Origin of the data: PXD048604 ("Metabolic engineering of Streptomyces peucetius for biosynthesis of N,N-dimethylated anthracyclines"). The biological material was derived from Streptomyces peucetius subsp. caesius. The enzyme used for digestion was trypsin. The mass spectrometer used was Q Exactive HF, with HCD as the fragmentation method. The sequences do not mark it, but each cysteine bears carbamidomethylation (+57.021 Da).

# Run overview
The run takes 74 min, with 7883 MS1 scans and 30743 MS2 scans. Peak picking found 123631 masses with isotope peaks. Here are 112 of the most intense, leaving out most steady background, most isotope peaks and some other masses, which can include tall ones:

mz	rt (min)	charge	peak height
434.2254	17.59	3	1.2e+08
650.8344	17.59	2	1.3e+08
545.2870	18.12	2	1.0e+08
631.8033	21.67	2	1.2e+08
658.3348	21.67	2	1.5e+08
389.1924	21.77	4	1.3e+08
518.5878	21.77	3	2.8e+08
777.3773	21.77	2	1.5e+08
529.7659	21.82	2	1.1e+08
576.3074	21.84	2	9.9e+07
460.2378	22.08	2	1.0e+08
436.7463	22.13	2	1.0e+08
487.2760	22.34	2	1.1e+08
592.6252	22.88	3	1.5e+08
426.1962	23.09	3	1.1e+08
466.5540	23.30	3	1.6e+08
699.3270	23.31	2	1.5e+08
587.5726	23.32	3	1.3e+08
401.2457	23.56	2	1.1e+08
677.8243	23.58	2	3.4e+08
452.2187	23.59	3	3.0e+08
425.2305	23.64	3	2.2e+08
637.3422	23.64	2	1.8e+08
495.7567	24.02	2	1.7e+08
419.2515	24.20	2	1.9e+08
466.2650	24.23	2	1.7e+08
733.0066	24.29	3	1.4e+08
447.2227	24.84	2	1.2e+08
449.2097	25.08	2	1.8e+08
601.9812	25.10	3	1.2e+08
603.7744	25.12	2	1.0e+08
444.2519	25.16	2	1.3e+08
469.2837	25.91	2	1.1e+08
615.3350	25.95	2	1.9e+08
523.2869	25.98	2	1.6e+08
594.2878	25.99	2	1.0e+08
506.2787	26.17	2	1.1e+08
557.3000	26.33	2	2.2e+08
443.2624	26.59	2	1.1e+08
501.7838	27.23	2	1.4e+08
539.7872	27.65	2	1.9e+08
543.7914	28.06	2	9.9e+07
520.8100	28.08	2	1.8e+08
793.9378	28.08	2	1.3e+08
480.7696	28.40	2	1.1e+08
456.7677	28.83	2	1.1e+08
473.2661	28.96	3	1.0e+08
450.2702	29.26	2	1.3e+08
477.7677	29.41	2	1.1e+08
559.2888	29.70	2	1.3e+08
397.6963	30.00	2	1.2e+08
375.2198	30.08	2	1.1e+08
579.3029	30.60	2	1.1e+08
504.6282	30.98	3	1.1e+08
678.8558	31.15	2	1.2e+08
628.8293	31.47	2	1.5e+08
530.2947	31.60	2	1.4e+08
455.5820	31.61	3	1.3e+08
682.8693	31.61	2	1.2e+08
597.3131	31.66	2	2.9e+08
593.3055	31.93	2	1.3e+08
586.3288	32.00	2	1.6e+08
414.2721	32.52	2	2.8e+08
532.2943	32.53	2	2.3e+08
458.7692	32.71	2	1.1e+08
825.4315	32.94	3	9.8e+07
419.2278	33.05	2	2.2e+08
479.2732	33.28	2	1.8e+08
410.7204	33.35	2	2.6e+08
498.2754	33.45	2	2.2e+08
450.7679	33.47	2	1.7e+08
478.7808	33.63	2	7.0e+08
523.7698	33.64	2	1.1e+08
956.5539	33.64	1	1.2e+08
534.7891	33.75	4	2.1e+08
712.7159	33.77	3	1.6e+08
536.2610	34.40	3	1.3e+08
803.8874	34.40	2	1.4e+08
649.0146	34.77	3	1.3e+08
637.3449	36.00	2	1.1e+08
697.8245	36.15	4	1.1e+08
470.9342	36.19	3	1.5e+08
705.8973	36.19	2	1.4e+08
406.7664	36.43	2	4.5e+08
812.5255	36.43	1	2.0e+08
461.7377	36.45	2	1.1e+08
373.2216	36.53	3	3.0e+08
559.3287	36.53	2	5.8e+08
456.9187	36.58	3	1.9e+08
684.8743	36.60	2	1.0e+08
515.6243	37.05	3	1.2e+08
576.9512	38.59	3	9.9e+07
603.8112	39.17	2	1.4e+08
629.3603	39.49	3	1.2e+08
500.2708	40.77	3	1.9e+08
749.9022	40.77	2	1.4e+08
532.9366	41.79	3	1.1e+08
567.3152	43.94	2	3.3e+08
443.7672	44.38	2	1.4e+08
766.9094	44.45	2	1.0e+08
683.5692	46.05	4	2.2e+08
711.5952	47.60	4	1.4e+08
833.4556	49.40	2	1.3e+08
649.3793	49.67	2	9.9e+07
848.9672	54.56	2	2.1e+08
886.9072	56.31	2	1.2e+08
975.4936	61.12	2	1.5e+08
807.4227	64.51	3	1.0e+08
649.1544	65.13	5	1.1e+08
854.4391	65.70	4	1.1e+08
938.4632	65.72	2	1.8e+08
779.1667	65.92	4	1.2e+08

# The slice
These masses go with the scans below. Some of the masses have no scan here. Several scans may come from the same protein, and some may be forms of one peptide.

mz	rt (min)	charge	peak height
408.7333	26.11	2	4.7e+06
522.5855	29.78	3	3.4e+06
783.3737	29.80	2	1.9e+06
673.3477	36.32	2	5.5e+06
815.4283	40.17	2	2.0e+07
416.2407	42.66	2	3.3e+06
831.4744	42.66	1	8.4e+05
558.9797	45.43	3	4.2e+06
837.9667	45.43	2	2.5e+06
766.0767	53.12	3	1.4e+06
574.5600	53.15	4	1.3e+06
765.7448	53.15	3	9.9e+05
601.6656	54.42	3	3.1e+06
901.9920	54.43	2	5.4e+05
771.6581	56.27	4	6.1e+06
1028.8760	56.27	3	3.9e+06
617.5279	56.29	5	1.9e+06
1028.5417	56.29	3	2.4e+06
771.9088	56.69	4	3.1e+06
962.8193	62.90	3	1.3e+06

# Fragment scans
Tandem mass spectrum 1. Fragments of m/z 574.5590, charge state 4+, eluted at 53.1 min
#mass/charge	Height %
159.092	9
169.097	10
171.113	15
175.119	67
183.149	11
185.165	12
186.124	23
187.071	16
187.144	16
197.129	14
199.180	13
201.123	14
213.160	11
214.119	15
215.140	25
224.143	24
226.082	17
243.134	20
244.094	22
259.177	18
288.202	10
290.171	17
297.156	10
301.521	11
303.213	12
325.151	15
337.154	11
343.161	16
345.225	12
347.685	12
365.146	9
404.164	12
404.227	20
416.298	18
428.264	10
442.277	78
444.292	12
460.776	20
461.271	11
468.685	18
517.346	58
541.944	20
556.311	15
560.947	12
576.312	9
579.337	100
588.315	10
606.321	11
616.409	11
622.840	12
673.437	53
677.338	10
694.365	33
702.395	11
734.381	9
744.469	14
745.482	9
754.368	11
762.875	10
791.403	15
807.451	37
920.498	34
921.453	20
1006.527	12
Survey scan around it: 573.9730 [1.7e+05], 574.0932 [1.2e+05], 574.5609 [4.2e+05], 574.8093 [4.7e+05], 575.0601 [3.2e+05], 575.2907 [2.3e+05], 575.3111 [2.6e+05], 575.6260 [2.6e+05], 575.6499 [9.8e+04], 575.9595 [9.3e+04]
Putative peptide: SGGYKIGAGEIENVLLDHPAVR (0.99)
Fragment annotation: 579.337 y5, 442.277 y4, 175.119 y1, 807.451 y7, 694.365 y6, 460.776 y8²⁺, 404.227 y7²⁺, 290.171 y5²⁺, 343.161 int ENV, 325.151 int ENV-H2O, 791.403 b9, 345.225 y3, 622.840 y11-H2O²⁺, 347.685 y6²⁺, 606.321 b6, 337.154 a4, 588.315 b6-H2O, 677.338 y6-NH3, 734.381 b8, 365.146 b4

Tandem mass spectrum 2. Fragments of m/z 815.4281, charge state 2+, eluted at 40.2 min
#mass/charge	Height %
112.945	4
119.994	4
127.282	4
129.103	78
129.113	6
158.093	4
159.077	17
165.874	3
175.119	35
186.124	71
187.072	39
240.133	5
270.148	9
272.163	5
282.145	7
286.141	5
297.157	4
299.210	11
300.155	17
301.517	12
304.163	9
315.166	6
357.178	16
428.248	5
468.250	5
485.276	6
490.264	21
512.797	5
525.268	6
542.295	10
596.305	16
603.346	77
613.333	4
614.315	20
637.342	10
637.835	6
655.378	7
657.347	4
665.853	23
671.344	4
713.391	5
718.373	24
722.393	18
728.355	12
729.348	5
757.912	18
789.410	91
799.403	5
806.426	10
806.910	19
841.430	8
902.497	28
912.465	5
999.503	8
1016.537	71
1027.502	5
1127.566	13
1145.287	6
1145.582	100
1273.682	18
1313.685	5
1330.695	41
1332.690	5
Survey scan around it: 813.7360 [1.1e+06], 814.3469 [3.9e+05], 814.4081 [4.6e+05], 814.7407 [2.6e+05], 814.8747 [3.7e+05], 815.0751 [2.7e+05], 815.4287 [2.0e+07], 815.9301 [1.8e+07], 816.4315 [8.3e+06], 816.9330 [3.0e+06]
Putative peptide: DALGKENIADLSVER (0.99)
Fragment annotation: 1145.582 y10, 789.410 y7, 603.346 y5, 1016.537 y9, 186.124 int GK, 1330.695 y12, 187.072 b2, 175.119 y1, 902.497 y8, 718.373 y6, 665.853 y12²⁺, 490.264 y4, 614.315 b6, 806.910 precursor-NH3²⁺, 757.912 y14²⁺, 1273.682 y11, 722.393 y13²⁺, 159.077 a2, 300.155 b3, 357.178 b4, 596.305 b6-H2O, 1127.566 y10-H2O, 728.355 b7, 299.210 int LGK, 806.426 precursor-H2O²⁺, 637.342 y11²⁺, 304.163 y2, 999.503 y9-NH3, 282.145 b3-H2O, 485.276 b5, 315.166 int GKE, 129.113 imm R, 1313.685 y12-NH3, 428.248 int LGKE, 468.250 b5-NH3, 1027.502 b10, 713.391 y13-H2O²⁺, 272.163 a3, 158.093 y1-NH3, 657.347 y12-NH3²⁺, 297.157 int GKE-H2O

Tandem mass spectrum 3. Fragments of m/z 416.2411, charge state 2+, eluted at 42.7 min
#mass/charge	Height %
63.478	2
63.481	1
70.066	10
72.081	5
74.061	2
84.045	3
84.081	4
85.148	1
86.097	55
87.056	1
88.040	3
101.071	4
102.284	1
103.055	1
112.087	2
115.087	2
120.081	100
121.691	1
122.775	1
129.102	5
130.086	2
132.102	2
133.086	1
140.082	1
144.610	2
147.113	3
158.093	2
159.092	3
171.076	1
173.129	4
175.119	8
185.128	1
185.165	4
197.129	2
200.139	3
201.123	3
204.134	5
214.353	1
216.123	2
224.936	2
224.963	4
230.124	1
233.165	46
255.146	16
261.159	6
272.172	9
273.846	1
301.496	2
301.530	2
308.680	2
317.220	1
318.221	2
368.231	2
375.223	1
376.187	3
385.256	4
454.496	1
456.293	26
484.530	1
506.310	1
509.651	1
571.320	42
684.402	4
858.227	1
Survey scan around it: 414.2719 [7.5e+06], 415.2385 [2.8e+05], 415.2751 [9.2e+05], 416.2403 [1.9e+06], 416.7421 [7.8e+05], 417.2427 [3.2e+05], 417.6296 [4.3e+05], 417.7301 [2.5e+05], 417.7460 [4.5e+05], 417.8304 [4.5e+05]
Putative peptide: FLDALPR (0.99)
Fragment annotation: 120.081 imm F, 86.097 imm L/I, 233.165 a2, 571.320 y5, 456.293 y4, 255.146 y2-NH3, 70.066 imm P, 272.172 y2, 175.119 y1, 261.159 b2, 684.402 y6, 385.256 y3, 376.187 b3, 88.040 imm D, 158.093 y1-NH3, 112.087 imm R-NH3, 368.231 y3-NH3, 185.128 int AL

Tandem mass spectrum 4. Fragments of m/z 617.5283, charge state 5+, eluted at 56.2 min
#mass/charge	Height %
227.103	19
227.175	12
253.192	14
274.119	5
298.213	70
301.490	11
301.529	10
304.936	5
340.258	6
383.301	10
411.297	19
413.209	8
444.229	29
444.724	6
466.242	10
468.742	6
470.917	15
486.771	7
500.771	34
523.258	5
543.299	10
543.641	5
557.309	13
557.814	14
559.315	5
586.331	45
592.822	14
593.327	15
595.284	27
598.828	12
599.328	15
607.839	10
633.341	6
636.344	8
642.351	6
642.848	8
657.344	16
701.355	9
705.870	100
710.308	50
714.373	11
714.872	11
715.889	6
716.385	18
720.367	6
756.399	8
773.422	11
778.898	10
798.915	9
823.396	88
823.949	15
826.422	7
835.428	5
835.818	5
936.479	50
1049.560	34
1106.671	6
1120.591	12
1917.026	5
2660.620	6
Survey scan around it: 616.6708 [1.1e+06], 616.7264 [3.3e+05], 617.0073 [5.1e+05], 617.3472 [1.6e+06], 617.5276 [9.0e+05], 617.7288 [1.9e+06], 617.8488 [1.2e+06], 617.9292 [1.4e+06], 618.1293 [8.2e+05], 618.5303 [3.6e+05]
Putative peptide: HAGGTVIHNLITSWSVPEVVREN(+0.98)GGTPVR (0.99)
Fragment annotation: 705.870 y13²⁺, 586.331 y6, 500.771 b10²⁺, 1049.560 b20²⁺, 444.229 b9²⁺, 657.344 y12²⁺, 470.917 y13³⁺, 599.328 b12-NH3²⁺, 593.327 y11²⁺ 13C, 592.822 y11²⁺, 557.814 b11²⁺ 13C, 557.309 b11²⁺, 598.828 b12-H2O²⁺, 543.299 y10²⁺, 607.839 b12²⁺, 778.898 b15-H2O²⁺, 798.915 y15²⁺, 701.355 y7, 636.344 b7, 642.848 b13-NH3²⁺, 642.351 b13-H2O²⁺, 523.258 b6

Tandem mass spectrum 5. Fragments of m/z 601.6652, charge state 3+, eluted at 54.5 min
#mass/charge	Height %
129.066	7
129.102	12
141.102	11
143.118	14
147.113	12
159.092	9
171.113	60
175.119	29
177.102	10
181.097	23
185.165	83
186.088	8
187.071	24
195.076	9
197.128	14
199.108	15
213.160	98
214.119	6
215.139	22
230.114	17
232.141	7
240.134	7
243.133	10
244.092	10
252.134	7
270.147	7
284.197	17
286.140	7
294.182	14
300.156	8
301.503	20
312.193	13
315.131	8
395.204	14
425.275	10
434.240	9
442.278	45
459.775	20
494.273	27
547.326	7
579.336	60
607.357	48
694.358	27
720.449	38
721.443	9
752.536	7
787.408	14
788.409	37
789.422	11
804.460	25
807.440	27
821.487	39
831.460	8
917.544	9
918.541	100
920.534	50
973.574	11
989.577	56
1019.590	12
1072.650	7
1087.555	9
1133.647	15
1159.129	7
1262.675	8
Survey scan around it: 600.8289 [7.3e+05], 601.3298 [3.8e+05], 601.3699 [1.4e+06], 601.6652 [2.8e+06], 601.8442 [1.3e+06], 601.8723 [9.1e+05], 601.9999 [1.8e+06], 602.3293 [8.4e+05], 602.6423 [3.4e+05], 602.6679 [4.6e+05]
Against scan 1, the neutral mass is about 492.23 Da lighter. The peaks in common include that scan's y1, y4, y5, y6 and y7.
Putative peptide: IGAGEIENVLLDHPAVR (0.99)
Fragment annotation: 171.113 b2, 579.336 y5, 920.534 y8, 442.278 y4, 175.119 y1, 694.358 y6, 807.440 y7, 1133.647 y10, 143.118 a2, 1019.590 y9, 789.422 y7-H2O, 1262.675 y11, 300.156 int GEI, 315.131 int GAGE, 186.088 int GAG
Apparently also in the isolation window: VLAPTLLVYGR, 2+, precursor 601.37. Ions: 213.160 b2, 232.141 y2, 284.197 b3, 395.204 y3, 494.273 y4, 607.357 y5, 821.487 y7, 918.541 y8, 989.577 y9

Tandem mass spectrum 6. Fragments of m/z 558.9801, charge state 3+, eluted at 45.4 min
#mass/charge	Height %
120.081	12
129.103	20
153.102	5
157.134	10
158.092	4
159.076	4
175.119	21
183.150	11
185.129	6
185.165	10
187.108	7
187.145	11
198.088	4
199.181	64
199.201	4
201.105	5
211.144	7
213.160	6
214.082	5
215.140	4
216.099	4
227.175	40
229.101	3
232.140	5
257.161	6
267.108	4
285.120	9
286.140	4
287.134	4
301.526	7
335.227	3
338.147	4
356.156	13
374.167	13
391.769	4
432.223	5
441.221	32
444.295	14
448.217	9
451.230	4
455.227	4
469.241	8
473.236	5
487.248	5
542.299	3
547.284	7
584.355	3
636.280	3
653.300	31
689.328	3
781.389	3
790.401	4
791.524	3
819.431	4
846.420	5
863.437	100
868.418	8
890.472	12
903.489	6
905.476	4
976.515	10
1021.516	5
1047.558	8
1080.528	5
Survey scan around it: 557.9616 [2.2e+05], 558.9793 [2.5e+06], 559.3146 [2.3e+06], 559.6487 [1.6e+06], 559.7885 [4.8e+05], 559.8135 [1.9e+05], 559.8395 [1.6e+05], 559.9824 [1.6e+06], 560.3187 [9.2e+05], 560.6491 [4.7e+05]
Putative peptide: LLVSGSAALPLPDHER (0.90)
Fragment annotation: 863.437 y7, 199.181 a2, 227.175 b2, 441.221 y3, 653.300 y5, 175.119 y1, 183.150 int LP-CO, 157.134 int AL-CO, 185.165 int LV-CO, 976.515 y8, 1047.558 y9, 211.144 int LP, 187.108 int VS, 185.129 int AL, 213.160 int LV, 432.223 y7²⁺, 198.088 int GSA-H2O, 158.092 y1-NH3, 287.134 y2-NH3, 267.108 int HE, 159.076 int SA, 216.099 int GSA, 689.328 int PLPDHE, 636.280 y5-NH3

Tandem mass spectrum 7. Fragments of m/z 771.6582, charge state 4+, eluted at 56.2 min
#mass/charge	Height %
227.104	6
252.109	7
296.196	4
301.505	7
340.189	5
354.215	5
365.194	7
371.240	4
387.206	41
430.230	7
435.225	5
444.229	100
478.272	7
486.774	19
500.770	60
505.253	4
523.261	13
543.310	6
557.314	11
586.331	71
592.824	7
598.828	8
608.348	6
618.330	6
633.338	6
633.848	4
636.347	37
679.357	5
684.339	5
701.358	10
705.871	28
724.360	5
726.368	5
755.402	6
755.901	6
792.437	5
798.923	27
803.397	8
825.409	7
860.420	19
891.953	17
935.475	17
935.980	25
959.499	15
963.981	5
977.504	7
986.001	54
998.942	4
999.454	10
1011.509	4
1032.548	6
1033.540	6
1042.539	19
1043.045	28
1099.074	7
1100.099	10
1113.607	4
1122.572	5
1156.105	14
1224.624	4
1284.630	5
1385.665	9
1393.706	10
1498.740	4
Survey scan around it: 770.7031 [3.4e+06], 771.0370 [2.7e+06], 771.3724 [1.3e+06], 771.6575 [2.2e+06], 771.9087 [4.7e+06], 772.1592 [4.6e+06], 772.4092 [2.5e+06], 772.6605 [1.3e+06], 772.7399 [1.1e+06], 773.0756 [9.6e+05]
Same neutral mass as scan 4, at another charge and at about the same time. The peaks in common include scan 4's b9²⁺, b10²⁺, b11²⁺, y6, y7, y11²⁺, y13²⁺ and y15²⁺.
Putative peptide: HAGGTVIHNLITSWSVPEVVREN(+0.98)GGTPVR (0.99)
Fragment annotation: 444.229 b9²⁺, 586.331 y6, 500.770 b10²⁺, 986.001 y18²⁺, 387.206 b8²⁺, 636.347 b7, 1043.045 y19²⁺ 13C, 705.871 y13²⁺, 798.923 y15²⁺, 935.980 y17²⁺ 13C, 1042.539 y19²⁺, 935.475 y17²⁺, 891.953 y16²⁺, 1156.105 y21²⁺, 523.261 b6, 557.314 b11²⁺, 1393.706 y13-NH3, 701.358 y7, 598.828 b12-H2O²⁺, 592.824 y11²⁺, 252.109 int HN, 1099.074 y20²⁺, 365.194 int IHN, 608.348 a7, 618.330 b7-H2O, 1033.540 y19-H2O²⁺, 755.901 y14²⁺ 13C, 227.104 int PE, 755.402 y14²⁺, 354.215 y3-NH3, 435.225 b9-H2O²⁺, 684.339 y7-NH3, 1113.607 b11, 371.240 y3, 505.253 b6-H2O, 1224.624 y22²⁺

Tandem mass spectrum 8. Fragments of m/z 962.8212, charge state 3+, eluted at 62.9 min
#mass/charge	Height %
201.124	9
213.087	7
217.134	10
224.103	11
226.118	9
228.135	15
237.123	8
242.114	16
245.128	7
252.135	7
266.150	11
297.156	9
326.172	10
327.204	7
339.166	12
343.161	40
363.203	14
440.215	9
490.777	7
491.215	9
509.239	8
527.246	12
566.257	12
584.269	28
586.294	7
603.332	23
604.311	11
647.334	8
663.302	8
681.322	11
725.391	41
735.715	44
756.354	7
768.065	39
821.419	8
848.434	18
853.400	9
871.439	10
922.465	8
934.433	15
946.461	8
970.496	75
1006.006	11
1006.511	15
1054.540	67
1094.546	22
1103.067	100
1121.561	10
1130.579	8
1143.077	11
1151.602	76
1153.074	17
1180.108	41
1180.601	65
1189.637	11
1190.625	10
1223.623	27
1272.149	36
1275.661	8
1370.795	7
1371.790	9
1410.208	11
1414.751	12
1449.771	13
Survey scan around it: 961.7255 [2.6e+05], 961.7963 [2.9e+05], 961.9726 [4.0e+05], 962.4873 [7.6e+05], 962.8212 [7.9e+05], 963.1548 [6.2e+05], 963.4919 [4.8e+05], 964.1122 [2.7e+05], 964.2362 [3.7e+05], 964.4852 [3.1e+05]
Putative peptide: LGGDPSGPPPAPTYEPFPGAAFFQVGRR with an M+1 precursor (0.90)
Fragment annotation: 1103.067 y20²⁺, 1151.602 y21²⁺, 970.496 y17²⁺, 1054.540 y19²⁺, 1180.601 y22²⁺ 13C, 1180.108 y22²⁺, 725.391 y13²⁺, 343.161 b4, 1272.149 y24²⁺, 584.269 b7, 1223.623 y23²⁺, 603.332 y11²⁺, 1094.546 y20-NH3²⁺, 242.114 int PSG, 228.135 b3, 1006.511 y18²⁺ 13C, 363.203 int PPPA, 1449.771 y13, 566.257 b7-H2O, 339.166 int PSGP, 527.246 b6, 1143.077 y21-NH3²⁺, 681.322 b8, 224.103 int PSG-H2O, 1006.006 y18²⁺, 266.150 int PPA, 217.134 int PF-CO, 871.439 y15²⁺, 440.215 b5, 491.215 int PTYE, 297.156 int PGAA, 226.118 int PGA, 509.239 b6-H2O, 946.461 b11, 252.135 int GPP, 213.087 int DP, 245.128 int PF, 490.777 y8²⁺

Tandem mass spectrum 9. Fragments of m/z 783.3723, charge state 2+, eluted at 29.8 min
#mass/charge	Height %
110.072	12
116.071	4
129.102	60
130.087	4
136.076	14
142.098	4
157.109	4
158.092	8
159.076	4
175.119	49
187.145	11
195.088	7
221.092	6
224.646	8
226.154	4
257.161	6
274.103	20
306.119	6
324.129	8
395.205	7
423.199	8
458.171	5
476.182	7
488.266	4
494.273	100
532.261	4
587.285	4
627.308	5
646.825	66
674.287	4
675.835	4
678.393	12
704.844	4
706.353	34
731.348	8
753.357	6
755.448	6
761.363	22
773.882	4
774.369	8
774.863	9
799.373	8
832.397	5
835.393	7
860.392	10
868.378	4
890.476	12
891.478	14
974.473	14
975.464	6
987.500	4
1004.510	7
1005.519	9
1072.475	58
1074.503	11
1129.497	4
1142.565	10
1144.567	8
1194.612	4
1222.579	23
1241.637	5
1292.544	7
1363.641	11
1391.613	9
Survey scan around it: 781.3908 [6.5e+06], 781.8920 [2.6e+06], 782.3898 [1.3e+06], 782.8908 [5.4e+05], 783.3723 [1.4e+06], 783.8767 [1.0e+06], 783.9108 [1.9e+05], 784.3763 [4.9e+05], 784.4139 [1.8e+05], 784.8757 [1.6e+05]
Putative peptide: TGDMAVREPDGYVR (0.99)
Fragment annotation: 494.273 y4, 646.825 y11²⁺, 1072.475 b10, 175.119 y1, 706.353 y6, 274.103 b3, 974.473 y8-NH3, 136.076 imm Y, 1363.641 a13, 860.392 b8, 774.863 precursor-NH3²⁺, 1391.613 b13, 731.348 b7, 774.369 precursor-H2O²⁺, 1144.567 y10-NH3, 158.092 y1-NH3, 476.182 b5, 1292.544 b12, 835.393 y7, 221.092 int GY, 257.161 y2-NH3, 832.397 a8, 458.171 b5-H2O, 159.076 b2, 1129.497 b11, 157.109 y1-H2O

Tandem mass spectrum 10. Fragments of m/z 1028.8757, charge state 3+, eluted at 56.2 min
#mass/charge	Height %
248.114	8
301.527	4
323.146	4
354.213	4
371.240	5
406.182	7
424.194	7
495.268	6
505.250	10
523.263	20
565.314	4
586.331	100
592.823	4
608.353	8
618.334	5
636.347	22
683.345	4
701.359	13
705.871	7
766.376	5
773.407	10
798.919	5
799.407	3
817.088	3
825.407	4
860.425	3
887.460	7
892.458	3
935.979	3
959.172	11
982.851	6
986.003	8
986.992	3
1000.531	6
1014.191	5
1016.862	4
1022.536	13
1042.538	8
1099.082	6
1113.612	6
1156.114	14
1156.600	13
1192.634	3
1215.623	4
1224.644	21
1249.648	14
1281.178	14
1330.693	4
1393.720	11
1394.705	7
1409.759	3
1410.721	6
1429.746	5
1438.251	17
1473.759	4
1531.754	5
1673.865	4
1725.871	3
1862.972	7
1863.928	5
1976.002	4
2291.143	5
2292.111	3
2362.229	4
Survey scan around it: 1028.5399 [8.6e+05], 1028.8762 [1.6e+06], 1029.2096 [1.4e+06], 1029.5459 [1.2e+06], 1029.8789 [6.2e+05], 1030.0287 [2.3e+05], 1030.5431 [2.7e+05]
Putative peptide: HAGGTVIHNLITSWSVPEVVREN(+0.98)GGTPVR with an M+1 precursor (0.90)
Fragment annotation: 586.331 y6, 636.347 b7, 1224.644 y22²⁺, 523.263 b6, 1438.251 y27²⁺, 1281.178 y23²⁺, 1249.648 b23²⁺, 1156.114 y21²⁺, 701.359 y7, 1022.536 precursor-H2O³⁺, 959.172 y27³⁺, 1393.720 y13-NH3, 505.250 b6-H2O, 773.407 b8, 248.114 b3-H2O, 608.353 a7, 986.003 y18²⁺, 1042.538 y19²⁺, 705.871 y13²⁺, 424.194 b5, 887.460 b9, 406.182 b5-H2O, 1000.531 b10, 1099.082 y20²⁺, 982.851 y28³⁺, 1113.612 b11, 495.268 a6, 1410.721 y13, 798.919 y15²⁺, 1429.746 y27-NH3²⁺, 371.240 y3, 618.334 b7-H2O, 683.345 y7-H2O, 1330.693 y24²⁺, 1673.865 b16, 323.146 b4, 1473.759 y28²⁺, 354.213 y3-NH3, 592.823 y11²⁺, 1215.623 y22-H2O²⁺, 1409.759 y26²⁺

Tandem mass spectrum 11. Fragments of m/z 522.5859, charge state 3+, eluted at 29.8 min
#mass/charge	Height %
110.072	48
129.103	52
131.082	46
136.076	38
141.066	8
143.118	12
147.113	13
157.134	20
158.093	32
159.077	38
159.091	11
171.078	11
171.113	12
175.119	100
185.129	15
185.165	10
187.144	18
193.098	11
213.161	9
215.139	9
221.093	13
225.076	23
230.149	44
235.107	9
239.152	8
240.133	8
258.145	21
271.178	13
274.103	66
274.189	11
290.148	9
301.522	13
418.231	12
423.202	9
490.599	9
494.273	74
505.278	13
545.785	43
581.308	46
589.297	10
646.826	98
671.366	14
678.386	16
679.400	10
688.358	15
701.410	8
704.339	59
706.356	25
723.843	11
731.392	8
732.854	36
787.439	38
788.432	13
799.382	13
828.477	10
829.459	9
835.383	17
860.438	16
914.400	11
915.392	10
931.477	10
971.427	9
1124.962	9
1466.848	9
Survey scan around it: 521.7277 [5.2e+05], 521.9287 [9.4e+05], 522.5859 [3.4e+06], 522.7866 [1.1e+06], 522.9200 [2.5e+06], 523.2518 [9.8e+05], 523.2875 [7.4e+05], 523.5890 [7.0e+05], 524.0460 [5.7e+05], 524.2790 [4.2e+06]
Same neutral mass as scan 9, in a different charge state and at about the same time. The peaks in common include scan 9's b2, b3, y1, y4, y6, y7 and y11²⁺.
Putative peptide: TGDMAVREPDGYVR (0.99)
Fragment annotation: 175.119 y1, 646.826 y11²⁺, 494.273 y4, 274.103 b3, 704.339 y12²⁺, 581.308 y10²⁺, 131.082 a2, 545.785 y9²⁺, 159.077 b2, 136.076 imm Y, 732.854 y13²⁺, 158.093 y1-NH3, 706.356 y6, 835.383 y7, 221.093 int GY, 143.118 int AV-CO, 171.113 int AV, 274.189 y2, 193.098 int GY-CO, 723.843 y13-H2O²⁺, 141.066 b2-H2O

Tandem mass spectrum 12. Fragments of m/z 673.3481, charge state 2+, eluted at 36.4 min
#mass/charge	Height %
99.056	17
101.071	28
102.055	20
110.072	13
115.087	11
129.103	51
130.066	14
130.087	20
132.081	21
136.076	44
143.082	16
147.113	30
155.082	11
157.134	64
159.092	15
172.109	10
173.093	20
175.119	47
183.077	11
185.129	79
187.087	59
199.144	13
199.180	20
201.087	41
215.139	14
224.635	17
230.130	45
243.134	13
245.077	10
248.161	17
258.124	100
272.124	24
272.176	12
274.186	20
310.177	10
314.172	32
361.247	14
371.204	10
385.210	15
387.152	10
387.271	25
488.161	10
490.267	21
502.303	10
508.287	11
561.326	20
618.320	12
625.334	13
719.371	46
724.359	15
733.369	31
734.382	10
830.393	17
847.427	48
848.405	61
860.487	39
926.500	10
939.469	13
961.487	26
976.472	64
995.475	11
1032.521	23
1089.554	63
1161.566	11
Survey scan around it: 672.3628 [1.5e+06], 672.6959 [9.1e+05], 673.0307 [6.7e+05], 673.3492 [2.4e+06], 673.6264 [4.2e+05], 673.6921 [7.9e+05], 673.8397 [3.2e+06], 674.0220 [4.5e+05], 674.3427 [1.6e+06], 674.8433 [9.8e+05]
Putative peptide: LAEALDGDAELTK (0.99)
Fragment annotation: 185.129 b2, 157.134 a2, 848.405 y8, 129.103 y1-H2O, 314.172 b3, 733.369 y7, 147.113 y1, 961.487 y9, 272.124 int AEA, 1032.521 y10, 130.087 y1-NH3, 561.326 y5, 102.055 imm E, 248.161 y2, 830.393 y8-H2O, 385.210 b4, 361.247 y3, 1161.566 y11

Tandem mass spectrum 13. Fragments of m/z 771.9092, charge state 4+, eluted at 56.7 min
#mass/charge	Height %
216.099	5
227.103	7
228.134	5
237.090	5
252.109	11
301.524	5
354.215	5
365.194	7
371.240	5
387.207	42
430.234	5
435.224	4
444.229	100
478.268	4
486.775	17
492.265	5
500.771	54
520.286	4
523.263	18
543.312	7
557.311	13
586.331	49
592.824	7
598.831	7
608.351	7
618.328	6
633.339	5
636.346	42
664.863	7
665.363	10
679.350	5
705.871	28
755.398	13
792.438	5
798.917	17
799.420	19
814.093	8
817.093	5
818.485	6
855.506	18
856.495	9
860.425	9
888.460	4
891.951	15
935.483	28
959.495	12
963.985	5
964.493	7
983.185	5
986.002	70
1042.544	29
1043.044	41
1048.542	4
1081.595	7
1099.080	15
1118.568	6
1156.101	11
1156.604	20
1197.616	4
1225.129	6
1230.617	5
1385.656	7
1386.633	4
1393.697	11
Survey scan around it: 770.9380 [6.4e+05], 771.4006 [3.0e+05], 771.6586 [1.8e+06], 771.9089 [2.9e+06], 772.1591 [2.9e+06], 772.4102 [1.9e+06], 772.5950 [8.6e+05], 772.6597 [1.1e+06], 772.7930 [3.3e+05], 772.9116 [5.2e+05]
Putative peptide: HAGGTVIHNLITSWSVPEVVREN(+0.98)GGTPVR with an M+1 precursor (0.90)
Fragment annotation: 444.229 b9²⁺, 986.002 y18²⁺, 500.771 b10²⁺, 586.331 y6, 636.346 b7, 387.207 b8²⁺, 1043.044 y19²⁺ 13C, 1042.544 y19²⁺, 935.483 y17²⁺, 705.871 y13²⁺, 1156.604 y21²⁺ 13C, 799.420 y15²⁺ 13C, 523.263 b6, 798.917 y15²⁺, 891.951 y16²⁺, 1099.080 y20²⁺, 755.398 y14²⁺, 557.311 b11²⁺, 252.109 int HN, 1393.697 y13-NH3, 1156.101 y21²⁺, 608.351 a7, 598.831 b12-H2O²⁺, 592.824 y11²⁺, 365.194 int IHN, 227.103 int PE, 618.328 b7-H2O, 216.099 int GGT, 371.240 y3, 354.215 y3-NH3, 228.134 y4-NH3²⁺, 435.224 b9-H2O²⁺

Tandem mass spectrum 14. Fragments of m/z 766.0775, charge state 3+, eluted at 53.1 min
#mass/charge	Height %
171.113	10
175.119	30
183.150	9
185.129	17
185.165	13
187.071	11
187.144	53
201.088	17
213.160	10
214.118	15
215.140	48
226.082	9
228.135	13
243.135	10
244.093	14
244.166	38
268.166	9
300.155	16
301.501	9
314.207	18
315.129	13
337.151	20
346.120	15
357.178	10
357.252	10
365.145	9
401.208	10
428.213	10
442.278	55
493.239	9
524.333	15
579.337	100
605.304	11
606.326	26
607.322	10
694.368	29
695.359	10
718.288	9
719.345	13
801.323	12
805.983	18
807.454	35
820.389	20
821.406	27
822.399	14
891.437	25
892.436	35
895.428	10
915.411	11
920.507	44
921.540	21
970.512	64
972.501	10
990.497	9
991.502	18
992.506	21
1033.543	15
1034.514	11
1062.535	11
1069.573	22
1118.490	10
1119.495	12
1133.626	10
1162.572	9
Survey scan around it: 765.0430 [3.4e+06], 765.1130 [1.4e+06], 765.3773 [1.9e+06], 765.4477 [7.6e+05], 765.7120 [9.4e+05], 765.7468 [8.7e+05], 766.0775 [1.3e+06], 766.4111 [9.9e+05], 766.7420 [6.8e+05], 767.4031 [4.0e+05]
Putative peptide: SGGYKIGAGEIENVLLDHPAVR with an M+1 precursor (0.90)
Fragment annotation: 579.337 y5, 442.278 y4, 807.454 y7, 175.119 y1, 694.368 y6, 606.326 b6, 337.151 a4, 300.155 int GEI, 1033.543 b11, 315.129 int GAGE, 1133.626 y10, 357.178 int IEN, 268.166 int PAV, 365.145 b4, 493.239 b5, 1162.572 b12

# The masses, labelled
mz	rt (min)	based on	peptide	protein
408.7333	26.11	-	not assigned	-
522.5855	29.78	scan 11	TGDMAVREPDGYVR	Acyl-CoA synthetase (A0ABY6I4R0)
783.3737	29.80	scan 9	TGDMAVREPDGYVR	Acyl-CoA synthetase (A0ABY6I4R0)
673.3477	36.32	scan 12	LAEALDGDAELTK	Acyl-CoA synthetase (A0ABY6I4R0)
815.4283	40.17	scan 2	DALGKENIADLSVER	-
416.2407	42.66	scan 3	FLDALPR	Acyl-CoA synthetase (A0ABY6I4R0)
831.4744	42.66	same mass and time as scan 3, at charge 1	FLDALPR	Acyl-CoA synthetase (A0ABY6I4R0)
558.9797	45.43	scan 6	LLVSGSAALPLPDHER	Acyl-CoA synthetase (A0ABY6I4R0)
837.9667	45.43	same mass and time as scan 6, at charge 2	LLVSGSAALPLPDHER	Acyl-CoA synthetase (A0ABY6I4R0)
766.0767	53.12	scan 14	SGGYKIGAGEIENVLLDHPAVR with an M+1 precursor	Acyl-CoA synthetase (A0ABY6I4R0)
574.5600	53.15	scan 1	SGGYKIGAGEIENVLLDHPAVR	Acyl-CoA synthetase (A0ABY6I4R0)
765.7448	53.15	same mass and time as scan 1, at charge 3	SGGYKIGAGEIENVLLDHPAVR	Acyl-CoA synthetase (A0ABY6I4R0)
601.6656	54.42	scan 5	IGAGEIENVLLDHPAVR	Acyl-CoA synthetase (A0ABY6I4R0)
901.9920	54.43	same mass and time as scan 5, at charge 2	IGAGEIENVLLDHPAVR	Acyl-CoA synthetase (A0ABY6I4R0)
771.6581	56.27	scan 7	HAGGTVIHNLITSWSVPEVVREN(+0.98)GGTPVR	-
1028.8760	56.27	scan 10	HAGGTVIHNLITSWSVPEVVREN(+0.98)GGTPVR with an M+1 precursor	-
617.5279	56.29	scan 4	HAGGTVIHNLITSWSVPEVVREN(+0.98)GGTPVR	-
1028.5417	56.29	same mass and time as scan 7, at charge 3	HAGGTVIHNLITSWSVPEVVREN(+0.98)GGTPVR	-
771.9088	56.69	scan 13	HAGGTVIHNLITSWSVPEVVREN(+0.98)GGTPVR with an M+1 precursor	-
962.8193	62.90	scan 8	LGGDPSGPPPAPTYEPFPGAAFFQVGRR with an M+1 precursor	-

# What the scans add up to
- Scans 1, 3, 5, 6, 9, 11, 12 and 14: 6 peptides of Acyl-CoA synthetase (OGH68_10980, A0ABY6I4R0). These scans cover residues 235-247, 254-269, 363-376, 388-409 and 462-468 of its 481 residues.